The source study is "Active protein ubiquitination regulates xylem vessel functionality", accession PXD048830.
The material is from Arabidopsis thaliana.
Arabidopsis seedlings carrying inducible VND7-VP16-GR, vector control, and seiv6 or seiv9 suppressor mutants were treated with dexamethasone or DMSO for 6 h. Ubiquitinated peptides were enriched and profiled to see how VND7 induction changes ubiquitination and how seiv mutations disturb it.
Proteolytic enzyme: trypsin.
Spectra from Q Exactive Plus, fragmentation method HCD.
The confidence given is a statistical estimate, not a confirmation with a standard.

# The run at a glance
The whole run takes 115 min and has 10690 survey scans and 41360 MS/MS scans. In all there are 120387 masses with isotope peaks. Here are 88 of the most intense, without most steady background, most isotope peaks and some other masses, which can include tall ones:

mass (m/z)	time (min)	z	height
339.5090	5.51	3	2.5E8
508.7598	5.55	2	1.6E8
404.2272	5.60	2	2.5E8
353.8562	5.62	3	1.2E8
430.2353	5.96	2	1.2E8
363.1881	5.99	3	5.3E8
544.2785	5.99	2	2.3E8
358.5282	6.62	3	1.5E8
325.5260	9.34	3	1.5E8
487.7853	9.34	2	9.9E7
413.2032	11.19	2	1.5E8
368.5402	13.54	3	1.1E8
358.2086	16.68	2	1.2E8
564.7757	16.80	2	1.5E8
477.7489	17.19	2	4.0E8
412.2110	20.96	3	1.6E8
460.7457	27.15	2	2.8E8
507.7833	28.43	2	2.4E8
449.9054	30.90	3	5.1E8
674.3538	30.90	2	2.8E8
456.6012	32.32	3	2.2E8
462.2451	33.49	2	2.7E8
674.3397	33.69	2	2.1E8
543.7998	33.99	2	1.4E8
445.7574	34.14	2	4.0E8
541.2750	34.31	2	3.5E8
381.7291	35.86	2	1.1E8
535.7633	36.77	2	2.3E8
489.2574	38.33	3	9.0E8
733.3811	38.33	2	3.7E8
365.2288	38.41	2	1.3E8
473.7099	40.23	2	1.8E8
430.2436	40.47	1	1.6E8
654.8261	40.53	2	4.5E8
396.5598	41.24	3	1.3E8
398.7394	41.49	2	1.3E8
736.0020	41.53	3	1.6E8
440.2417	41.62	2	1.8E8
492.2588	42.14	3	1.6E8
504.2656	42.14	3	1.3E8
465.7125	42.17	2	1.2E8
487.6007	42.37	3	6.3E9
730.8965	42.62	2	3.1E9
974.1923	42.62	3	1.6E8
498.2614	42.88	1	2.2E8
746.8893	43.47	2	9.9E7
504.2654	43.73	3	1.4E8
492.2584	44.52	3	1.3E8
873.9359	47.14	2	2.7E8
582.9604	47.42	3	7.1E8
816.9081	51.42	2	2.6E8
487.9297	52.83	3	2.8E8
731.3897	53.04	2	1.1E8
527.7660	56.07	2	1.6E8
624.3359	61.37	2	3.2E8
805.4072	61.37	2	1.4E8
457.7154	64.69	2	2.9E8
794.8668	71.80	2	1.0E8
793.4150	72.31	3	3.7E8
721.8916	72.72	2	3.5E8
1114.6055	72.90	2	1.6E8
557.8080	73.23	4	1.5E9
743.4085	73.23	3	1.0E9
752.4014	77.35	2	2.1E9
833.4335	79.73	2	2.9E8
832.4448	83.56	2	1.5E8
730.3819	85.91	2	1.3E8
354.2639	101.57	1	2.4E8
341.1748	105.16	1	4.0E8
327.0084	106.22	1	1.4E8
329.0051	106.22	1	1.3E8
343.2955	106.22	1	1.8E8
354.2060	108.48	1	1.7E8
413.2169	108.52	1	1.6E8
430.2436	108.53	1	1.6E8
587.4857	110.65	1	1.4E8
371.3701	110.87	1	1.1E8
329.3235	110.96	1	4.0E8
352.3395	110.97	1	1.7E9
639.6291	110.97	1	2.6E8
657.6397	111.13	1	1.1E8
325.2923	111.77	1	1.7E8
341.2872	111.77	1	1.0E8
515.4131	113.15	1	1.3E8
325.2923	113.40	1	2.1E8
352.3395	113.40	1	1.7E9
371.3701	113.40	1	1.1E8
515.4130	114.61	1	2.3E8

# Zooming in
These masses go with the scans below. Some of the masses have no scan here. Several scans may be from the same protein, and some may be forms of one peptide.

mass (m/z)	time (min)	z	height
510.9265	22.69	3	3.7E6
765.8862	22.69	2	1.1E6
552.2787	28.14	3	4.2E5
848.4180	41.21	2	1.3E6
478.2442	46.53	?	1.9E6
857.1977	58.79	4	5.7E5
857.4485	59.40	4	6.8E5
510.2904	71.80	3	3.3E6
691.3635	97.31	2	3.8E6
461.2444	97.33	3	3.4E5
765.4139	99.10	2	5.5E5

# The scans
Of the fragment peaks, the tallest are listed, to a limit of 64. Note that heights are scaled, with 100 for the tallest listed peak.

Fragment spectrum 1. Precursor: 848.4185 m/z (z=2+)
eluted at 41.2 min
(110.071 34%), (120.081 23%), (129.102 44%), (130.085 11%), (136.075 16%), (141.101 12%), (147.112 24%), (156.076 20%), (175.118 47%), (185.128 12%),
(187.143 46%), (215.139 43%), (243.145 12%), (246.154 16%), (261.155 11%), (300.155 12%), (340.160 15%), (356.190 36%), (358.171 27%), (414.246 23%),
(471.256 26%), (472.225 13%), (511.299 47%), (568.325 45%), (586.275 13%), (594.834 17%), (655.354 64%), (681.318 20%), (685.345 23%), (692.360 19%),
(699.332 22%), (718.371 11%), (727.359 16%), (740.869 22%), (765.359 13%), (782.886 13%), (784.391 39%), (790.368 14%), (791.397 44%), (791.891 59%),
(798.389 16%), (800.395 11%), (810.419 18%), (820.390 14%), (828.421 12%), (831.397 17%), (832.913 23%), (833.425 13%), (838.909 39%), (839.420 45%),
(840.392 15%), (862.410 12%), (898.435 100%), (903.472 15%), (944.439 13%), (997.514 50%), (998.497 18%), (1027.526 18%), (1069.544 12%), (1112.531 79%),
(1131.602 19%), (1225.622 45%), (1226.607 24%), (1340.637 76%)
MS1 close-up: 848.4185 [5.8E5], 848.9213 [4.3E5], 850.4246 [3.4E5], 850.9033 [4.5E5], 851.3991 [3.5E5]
Ion assignments:
ion	m/z
y1	175.12
y2	246.15
b2	356.19
internal K(gg)D	358.17
y4	414.25
internal K(gg)DL	471.26
y5	511.30
y6	568.33
y7	655.35
b5-H2O	681.32
b5	699.33
y14-H2O++	782.89
y8	784.39
y14++	791.89
b6	798.39
precursor-H2O++	839.42
y9	898.44
y10	997.51
y11	1112.53
y12	1225.62
y13	1340.64
Proposed peptide: (ac)-AK(gg)DLDVNESGPPAAR (firm)
Source protein: Probable aquaporin PIP2-4 (PIP2-4, Q9FF53)

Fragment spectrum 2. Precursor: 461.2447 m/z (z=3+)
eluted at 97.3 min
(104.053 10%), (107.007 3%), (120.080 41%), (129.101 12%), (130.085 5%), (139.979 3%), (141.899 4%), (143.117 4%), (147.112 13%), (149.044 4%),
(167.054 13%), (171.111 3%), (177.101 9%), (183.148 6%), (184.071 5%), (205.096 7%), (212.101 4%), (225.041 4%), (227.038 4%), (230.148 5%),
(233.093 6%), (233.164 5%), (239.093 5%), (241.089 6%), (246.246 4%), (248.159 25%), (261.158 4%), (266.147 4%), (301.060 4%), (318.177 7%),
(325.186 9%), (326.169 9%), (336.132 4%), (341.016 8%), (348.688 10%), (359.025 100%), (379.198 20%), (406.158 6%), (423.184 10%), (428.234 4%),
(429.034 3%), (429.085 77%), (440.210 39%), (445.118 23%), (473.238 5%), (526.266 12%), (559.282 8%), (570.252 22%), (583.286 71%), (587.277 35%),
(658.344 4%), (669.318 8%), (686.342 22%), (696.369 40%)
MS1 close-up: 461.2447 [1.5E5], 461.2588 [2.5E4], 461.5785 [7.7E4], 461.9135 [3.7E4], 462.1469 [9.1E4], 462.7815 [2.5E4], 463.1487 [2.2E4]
Ion assignments:
ion	m/z
M immonium	104.05
F immonium	120.08
y1-H2O	129.10
y1-NH3	130.09
internal LG-CO	143.12
y1	147.11
internal LG	171.11
internal GF-CO	177.10
internal GF	205.10
b2	212.10
y2-H2O	230.15
internal MT	233.09
y2	248.16
internal LGF	318.18
b3	325.19
internal PID	326.17
internal GFM	336.13
y6++	348.69
y3	379.20
b4-NH3	423.18
b4	440.21
internal PIDF	473.24
y4	526.27
a5	559.28
b5-NH3	570.25
y5	583.29
b5	587.28
b6-NH3	669.32
b6	686.34
y6	696.37
Proposed peptide: NPIDFVLGFMTK (firm)
Source protein: Thylakoid soluble phosphoprotein (F13I12.120, Q9SD66)

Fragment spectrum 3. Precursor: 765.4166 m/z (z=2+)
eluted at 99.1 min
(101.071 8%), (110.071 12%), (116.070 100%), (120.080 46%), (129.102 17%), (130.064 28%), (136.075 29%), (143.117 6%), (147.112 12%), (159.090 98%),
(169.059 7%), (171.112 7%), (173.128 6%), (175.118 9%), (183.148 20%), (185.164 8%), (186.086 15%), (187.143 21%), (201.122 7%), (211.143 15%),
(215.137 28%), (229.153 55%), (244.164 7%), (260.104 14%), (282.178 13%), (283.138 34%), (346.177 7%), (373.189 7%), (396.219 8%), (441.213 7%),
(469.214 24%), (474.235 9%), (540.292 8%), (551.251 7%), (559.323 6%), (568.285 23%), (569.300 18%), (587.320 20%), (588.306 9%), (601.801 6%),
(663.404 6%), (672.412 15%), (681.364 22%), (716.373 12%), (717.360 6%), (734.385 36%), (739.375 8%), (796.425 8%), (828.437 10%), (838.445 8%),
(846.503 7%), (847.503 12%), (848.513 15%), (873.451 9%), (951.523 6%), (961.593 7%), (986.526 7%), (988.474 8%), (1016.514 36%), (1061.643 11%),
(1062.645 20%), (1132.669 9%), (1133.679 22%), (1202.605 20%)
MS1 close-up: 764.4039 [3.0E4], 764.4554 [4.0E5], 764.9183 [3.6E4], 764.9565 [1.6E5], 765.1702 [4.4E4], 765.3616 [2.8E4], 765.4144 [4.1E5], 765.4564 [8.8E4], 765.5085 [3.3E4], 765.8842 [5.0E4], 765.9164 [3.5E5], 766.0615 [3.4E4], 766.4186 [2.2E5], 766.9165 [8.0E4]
Ion assignments:
ion	m/z
Q immonium	101.07
y1	116.07
F immonium	120.08
W immonium	159.09
internal GQ	186.09
a2	187.14
y2-H2O	211.14
b2	215.14
y2	229.15
internal MQ	260.10
internal PGQ	283.14
b3	346.18
internal LMQ	373.19
internal PGQW	469.21
b4	474.24
a5	559.32
internal PGQWV	568.29
b5	587.32
internal PGQWVL	681.36
b6-H2O	716.37
b6-NH3	717.36
b6	734.39
y7	796.43
b9	1016.51
b10	1202.61
Proposed peptide: TLMQLFPGQWVLP (firm)
Source protein: Catalytic/ hydrolase (At2g35440, Q682E0)

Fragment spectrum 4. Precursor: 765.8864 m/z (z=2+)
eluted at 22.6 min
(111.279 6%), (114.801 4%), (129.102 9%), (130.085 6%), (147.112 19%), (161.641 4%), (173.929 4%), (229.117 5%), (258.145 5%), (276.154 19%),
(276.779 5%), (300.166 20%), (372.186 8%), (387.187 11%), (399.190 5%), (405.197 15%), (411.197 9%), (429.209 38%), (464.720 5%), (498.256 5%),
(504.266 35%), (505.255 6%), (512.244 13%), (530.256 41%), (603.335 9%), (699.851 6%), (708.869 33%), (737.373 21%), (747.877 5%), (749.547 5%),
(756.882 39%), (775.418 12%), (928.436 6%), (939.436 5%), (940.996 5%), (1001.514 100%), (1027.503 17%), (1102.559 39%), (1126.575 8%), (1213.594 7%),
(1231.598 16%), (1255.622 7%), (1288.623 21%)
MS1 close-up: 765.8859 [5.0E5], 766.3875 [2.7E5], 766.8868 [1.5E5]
Ion assignments:
ion	m/z
y1-H2O	129.10
y1-NH3	130.09
y1	147.11
internal VE	229.12
y2-H2O	258.15
y2	276.15
b2	300.17
y3-H2O	387.19
internal PETA	399.19
y3	405.20
b3-H2O	411.20
b3	429.21
b8++	464.72
internal PETAV	498.26
y4	504.27
b9-H2O++	505.26
b4-H2O	512.24
b4	530.26
y5	603.34
precursor-H2O++	756.88
y7	775.42
b8	928.44
y9	1001.51
b9	1027.50
y10	1102.56
b10	1126.58
y11-H2O	1213.59
y11	1231.60
b11	1255.62
y12	1288.62
Proposed peptide: K(gg)GETPETAVVEEK (firm)
Source protein: Plasma membrane-associated cation-binding protein 1 (PCAP1, Q96262)

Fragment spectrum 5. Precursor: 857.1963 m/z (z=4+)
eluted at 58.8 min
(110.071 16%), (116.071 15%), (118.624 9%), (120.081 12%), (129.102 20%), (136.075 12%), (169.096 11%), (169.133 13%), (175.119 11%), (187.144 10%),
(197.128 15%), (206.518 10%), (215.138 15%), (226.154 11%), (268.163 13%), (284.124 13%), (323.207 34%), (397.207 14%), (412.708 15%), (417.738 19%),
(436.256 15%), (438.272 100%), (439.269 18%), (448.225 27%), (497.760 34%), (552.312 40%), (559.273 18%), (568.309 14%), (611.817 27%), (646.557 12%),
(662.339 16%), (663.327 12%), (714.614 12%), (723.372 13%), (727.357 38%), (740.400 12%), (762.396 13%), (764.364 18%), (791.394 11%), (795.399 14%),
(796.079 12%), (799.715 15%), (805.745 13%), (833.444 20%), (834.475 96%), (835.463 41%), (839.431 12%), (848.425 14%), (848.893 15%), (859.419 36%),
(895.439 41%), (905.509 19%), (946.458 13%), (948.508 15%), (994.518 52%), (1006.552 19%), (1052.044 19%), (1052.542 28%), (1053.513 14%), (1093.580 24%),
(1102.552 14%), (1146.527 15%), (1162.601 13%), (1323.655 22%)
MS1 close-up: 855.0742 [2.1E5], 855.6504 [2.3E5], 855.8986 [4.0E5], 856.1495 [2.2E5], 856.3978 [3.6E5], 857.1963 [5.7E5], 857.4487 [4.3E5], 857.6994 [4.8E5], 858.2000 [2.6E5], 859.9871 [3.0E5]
Ion assignments:
ion	m/z
y1	116.07
internal PA	169.10
internal PV-CO	169.13
internal PV	197.13
y2-H2O	226.15
internal PAV	268.16
y3-H2O	323.21
internal PVAE	397.21
b8++	412.71
y8++	417.74
internal PAPAV	436.26
y4	438.27
b9++	448.23
b10++	497.76
b5	559.27
internal PVK(gg)E	568.31
b12++	611.82
b13++	662.34
b7	727.36
y8	834.48
b9	895.44
y9	905.51
b10	994.52
y10	1006.55
y19++	1052.04
y19++ iso1	1052.54
b11	1093.58
y20++	1102.55
b13	1323.66
Proposed peptide: KEEATPAPAVVETPVK(gg)EPETTTTAPVAEPPKP (good)
Source protein: Plasma membrane-associated cation-binding protein 1 (PCAP1, Q96262)

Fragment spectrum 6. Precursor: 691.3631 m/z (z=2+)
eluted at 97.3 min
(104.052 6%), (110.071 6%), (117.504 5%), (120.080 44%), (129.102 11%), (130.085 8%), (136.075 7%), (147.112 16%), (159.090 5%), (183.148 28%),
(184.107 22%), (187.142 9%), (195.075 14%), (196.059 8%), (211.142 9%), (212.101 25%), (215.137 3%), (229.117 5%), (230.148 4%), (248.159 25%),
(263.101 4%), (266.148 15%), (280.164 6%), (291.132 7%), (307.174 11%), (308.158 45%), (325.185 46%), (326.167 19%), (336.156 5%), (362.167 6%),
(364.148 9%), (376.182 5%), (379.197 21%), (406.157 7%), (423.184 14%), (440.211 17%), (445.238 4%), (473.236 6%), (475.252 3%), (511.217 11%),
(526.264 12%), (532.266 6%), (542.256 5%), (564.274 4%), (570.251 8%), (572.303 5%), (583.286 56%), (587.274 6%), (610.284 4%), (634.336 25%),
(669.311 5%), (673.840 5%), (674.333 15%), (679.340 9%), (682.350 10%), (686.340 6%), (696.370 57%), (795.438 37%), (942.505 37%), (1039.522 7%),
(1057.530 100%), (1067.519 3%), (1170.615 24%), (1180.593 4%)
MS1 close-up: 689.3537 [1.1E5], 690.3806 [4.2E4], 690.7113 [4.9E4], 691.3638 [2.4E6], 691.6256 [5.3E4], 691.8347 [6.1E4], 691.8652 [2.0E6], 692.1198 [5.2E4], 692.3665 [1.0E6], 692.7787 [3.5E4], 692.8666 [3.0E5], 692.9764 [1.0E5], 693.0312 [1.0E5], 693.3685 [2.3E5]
The same neutral mass as scan 2, in a different charge state and at about the same time. Recurring here: that scan's b5, b6, y1, y2, y3, y4, y5 and y6.
Ion assignments:
ion	m/z
M immonium	104.05
F immonium	120.08
y1-H2O	129.10
y1-NH3	130.09
y1	147.11
internal PI-CO	183.15
a2	184.11
b2-NH3	195.08
internal PI	211.14
b2	212.10
internal ID	229.12
y2-H2O	230.15
y2	248.16
internal DF	263.10
b3-H2O	307.17
b3-NH3	308.16
b3	325.19
internal PID	326.17
internal DFV	362.17
internal IDF	376.18
y3	379.20
b4-NH3	423.18
b4	440.21
internal PIDF	473.24
internal IDFV	475.25
y4	526.26
b5-NH3	570.25
internal PIDFV	572.30
y5	583.29
b5	587.27
y11++	634.34
y6-NH3	679.34
precursor-H2O++	682.35
b6	686.34
y6	696.37
y7	795.44
y8	942.51
y9-H2O	1039.52
y9	1057.53
y10	1170.62
Proposed peptide: NPIDFVLGFMTK (firm)
Source protein: Thylakoid soluble phosphoprotein (F13I12.120, Q9SD66)

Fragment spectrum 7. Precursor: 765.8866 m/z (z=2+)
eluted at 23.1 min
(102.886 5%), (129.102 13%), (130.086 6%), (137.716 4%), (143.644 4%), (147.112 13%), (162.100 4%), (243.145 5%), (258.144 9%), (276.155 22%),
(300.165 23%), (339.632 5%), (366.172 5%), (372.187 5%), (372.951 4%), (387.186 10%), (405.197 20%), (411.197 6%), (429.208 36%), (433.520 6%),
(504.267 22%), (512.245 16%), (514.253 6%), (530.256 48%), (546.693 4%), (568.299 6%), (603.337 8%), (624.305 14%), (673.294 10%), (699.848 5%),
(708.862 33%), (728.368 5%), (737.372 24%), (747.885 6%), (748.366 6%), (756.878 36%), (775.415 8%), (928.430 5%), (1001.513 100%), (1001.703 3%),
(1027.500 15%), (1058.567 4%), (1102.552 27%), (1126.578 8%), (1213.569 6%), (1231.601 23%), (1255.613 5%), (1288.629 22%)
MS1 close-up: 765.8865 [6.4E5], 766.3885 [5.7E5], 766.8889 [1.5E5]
Same precursor as scan 4. The peaks in common include that scan's y3, y4, y5, y7, y9, y10, y11 and y12.
Ion assignments:
ion	m/z
y1-H2O	129.10
y1-NH3	130.09
y1	147.11
y2-H2O	258.14
y2	276.16
b2	300.17
y3-H2O	387.19
y3	405.20
b3-H2O	411.20
b3	429.21
y4	504.27
b4-H2O	512.25
b9++	514.25
b4	530.26
y5	603.34
precursor-H2O++	756.88
y7	775.42
b8	928.43
y9	1001.51
b9	1027.50
y10	1102.55
b10	1126.58
y11	1231.60
b11	1255.61
y12	1288.63
Proposed peptide: K(gg)GETPETAVVEEK (firm)
Source protein: Plasma membrane-associated cation-binding protein 1 (PCAP1, Q96262)

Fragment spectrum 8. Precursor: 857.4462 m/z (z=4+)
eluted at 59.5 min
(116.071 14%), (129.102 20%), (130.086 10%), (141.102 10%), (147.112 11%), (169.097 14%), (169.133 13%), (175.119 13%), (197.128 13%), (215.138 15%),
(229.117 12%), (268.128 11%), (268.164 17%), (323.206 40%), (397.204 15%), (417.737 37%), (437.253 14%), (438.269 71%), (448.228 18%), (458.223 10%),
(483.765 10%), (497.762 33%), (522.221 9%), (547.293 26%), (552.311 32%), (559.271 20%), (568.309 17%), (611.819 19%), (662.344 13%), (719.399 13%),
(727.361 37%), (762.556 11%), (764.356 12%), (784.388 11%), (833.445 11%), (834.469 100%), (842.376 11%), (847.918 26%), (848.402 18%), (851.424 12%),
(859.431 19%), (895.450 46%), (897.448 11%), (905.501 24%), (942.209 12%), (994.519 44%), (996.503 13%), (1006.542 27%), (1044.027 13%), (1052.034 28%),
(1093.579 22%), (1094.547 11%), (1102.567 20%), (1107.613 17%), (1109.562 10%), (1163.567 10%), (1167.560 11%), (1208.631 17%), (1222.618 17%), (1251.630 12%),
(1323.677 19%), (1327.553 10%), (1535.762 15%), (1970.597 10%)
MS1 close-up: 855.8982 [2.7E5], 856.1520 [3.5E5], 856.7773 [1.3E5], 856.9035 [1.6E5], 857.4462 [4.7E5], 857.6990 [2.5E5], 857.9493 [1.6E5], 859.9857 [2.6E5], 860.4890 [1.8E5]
Ion assignments:
ion	m/z
y1	116.07
internal PA-CO	141.10
internal PA	169.10
internal PV-CO	169.13
internal PV	197.13
internal VE	229.12
internal PAV	268.16
y3-H2O	323.21
internal PVAE	397.20
y8++	417.74
y4	438.27
b9++	448.23
b4	458.22
b10++	497.76
b11++	547.29
b5	559.27
internal PVK(gg)E	568.31
b12++	611.82
b13++	662.34
y7-H2O	719.40
b7	727.36
y8	834.47
b9	895.45
y9	905.50
b10	994.52
y10	1006.54
y19++	1052.03
b11	1093.58
y20++	1102.57
y11	1107.61
b20++	1109.56
y12	1208.63
b12	1222.62
b13	1323.68
Proposed peptide: KEEATPAPAVVETPVK(gg)EPETTTTAPVAEPPKP as its M+1 isotope (good)
Source protein: Plasma membrane-associated cation-binding protein 1 (PCAP1, Q96262)

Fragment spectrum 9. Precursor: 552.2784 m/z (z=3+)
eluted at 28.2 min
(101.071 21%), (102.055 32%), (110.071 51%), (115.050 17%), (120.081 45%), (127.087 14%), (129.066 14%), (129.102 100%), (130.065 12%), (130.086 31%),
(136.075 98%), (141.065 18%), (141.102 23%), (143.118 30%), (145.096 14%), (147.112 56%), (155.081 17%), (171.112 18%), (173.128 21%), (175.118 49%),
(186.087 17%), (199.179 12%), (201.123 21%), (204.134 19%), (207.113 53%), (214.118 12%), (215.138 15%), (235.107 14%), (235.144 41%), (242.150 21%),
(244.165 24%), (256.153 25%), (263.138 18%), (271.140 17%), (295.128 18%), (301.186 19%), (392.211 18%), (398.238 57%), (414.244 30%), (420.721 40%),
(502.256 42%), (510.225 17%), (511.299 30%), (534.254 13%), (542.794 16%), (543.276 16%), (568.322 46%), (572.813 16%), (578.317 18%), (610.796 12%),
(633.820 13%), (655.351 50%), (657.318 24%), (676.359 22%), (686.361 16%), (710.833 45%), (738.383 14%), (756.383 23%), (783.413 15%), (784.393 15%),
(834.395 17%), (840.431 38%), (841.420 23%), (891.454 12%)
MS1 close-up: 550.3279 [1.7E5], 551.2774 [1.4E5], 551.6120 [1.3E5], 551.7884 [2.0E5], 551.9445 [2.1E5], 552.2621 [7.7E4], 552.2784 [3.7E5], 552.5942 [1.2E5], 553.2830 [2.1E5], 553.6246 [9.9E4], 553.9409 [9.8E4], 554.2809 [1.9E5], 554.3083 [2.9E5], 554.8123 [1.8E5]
Ion assignments:
ion	m/z
E immonium	102.06
y1	175.12
y5++	256.15
b4-NH3++	263.14
y4	414.24
y5	511.30
y6	568.32
y7	655.35
b5	657.32
b6-H2O	738.38
b6	756.38
y8	784.39
Proposed peptide: AK(gg)DLDVNESGPPAAR as its M+1 isotope (firm)
Source protein: Probable aquaporin PIP2-4 (PIP2-4, Q9FF53)

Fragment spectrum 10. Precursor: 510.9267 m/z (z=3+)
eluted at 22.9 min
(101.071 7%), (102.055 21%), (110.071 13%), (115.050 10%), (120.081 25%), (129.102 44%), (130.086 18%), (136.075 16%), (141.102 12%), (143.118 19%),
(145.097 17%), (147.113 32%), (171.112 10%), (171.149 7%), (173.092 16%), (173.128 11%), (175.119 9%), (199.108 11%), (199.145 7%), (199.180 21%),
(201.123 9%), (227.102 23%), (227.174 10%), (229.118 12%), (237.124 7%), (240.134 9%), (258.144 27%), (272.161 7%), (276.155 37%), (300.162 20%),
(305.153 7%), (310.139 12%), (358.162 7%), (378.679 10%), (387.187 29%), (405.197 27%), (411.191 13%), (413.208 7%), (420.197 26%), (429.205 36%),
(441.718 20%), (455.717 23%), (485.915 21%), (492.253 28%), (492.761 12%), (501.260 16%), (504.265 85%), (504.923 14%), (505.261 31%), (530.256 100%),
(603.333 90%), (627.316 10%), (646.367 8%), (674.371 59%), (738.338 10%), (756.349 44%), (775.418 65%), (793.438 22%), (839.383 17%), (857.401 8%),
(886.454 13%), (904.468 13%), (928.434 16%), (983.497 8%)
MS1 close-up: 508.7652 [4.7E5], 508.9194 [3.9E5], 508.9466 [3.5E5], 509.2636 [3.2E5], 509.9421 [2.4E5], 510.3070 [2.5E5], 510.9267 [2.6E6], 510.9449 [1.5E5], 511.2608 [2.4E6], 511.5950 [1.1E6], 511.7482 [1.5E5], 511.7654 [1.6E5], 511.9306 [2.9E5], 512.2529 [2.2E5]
Same neutral mass as scan 4, in a different charge state and at about the same time. The peaks in common include that scan's b4, b8, y1, y2, y3, y4, y5 and y7.
Ion assignments:
ion	m/z
E immonium	102.06
y1-H2O	129.10
y1-NH3	130.09
internal AV-CO	143.12
internal TA-CO	145.10
y1	147.11
internal AV	171.11
internal VV-CO	171.15
internal TA	173.09
internal TP	199.11
internal VV	199.15
internal VE-CO	201.12
internal PE	227.10
internal VE	229.12
y2-H2O	258.14
internal TAV	272.16
y2	276.16
b5-H2O++	305.15
internal VEE	358.16
b6++	378.68
y3-H2O	387.19
y3	405.20
b7-H2O++	420.20
b3	429.21
b8-H2O++	455.72
y9-H2O++	492.25
y9++	501.26
y4	504.27
precursor-H2O+++	504.92
b4	530.26
y5	603.33
y6	674.37
b6-H2O	738.34
b6	756.35
y7	775.42
b7-H2O	839.38
b7	857.40
y8-H2O	886.45
y8	904.47
b8	928.43
y9-H2O	983.50
Proposed peptide: K(gg)GETPETAVVEEK (firm)
Source protein: Plasma membrane-associated cation-binding protein 1 (PCAP1, Q96262)

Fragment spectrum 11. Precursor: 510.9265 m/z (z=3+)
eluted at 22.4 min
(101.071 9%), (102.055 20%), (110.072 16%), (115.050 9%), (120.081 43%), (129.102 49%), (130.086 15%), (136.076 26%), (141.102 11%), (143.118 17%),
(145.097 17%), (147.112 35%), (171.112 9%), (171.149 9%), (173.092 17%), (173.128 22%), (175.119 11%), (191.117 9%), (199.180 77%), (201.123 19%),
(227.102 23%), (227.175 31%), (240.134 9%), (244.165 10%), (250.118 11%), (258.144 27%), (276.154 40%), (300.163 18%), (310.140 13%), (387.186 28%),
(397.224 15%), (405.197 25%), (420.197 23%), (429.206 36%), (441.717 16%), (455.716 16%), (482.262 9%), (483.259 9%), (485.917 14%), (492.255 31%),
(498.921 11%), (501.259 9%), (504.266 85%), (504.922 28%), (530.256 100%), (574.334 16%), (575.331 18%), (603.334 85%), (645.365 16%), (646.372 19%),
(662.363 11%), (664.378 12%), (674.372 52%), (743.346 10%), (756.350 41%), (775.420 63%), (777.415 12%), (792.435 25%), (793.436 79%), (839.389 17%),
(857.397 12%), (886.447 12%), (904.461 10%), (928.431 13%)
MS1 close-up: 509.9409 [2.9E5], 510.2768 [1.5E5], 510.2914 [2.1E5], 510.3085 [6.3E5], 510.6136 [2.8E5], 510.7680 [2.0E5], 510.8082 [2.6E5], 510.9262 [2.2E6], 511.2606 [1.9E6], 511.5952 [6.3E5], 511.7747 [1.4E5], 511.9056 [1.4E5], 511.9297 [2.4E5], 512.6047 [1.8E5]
Same neutral mass as scan 4, at another charge and at about the same time. The peaks in common include scan 4's b4, b8, y1, y2, y3, y4, y5 and y7.
Ion assignments:
ion	m/z
E immonium	102.06
y1-H2O	129.10
y1-NH3	130.09
internal AV-CO	143.12
internal TA-CO	145.10
y1	147.11
internal AV	171.11
internal TA	173.09
internal PE	227.10
y2-H2O	258.14
y2	276.15
b2	300.16
y3-H2O	387.19
y3	405.20
b7-H2O++	420.20
b3	429.21
b8-H2O++	455.72
y9-H2O++	492.26
y9++	501.26
y4	504.27
precursor-H2O+++	504.92
b4	530.26
y5	603.33
y6	674.37
b6	756.35
y7	775.42
b7-H2O	839.39
b7	857.40
y8-H2O	886.45
y8	904.46
b8	928.43
Proposed peptide: K(gg)GETPETAVVEEK (firm)
Source protein: Plasma membrane-associated cation-binding protein 1 (PCAP1, Q96262)

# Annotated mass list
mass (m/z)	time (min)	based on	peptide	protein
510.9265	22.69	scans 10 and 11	K(gg)GETPETAVVEEK	PCAP1
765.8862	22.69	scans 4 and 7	K(gg)GETPETAVVEEK	PCAP1
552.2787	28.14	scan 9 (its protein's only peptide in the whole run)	AK(gg)DLDVNESGPPAAR as its M+1 isotope	PIP2-4 (rests on one peptide)
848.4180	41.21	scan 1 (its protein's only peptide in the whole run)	(ac)-AK(gg)DLDVNESGPPAAR	PIP2-4 (rests on one peptide)
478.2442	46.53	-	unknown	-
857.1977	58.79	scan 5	KEEATPAPAVVETPVK(gg)EPETTTTAPVAEPPKP	PCAP1
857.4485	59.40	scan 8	KEEATPAPAVVETPVK(gg)EPETTTTAPVAEPPKP as its M+1 isotope	PCAP1
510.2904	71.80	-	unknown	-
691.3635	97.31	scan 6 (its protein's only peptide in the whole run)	NPIDFVLGFMTK	F13I12.120 (rests on one peptide)
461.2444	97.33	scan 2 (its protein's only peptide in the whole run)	NPIDFVLGFMTK	F13I12.120 (rests on one peptide)
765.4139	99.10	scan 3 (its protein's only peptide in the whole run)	TLMQLFPGQWVLP	Catalytic/ hydrolase (Q682E0) (rests on one peptide)

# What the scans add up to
- Scans 4, 5, 7, 8, 10 and 11: 2 peptides of Plasma membrane-associated cation-binding protein 1 (PCAP1, Q96262). These scans cover residues 174-186 and 194-225 of its 225 residues.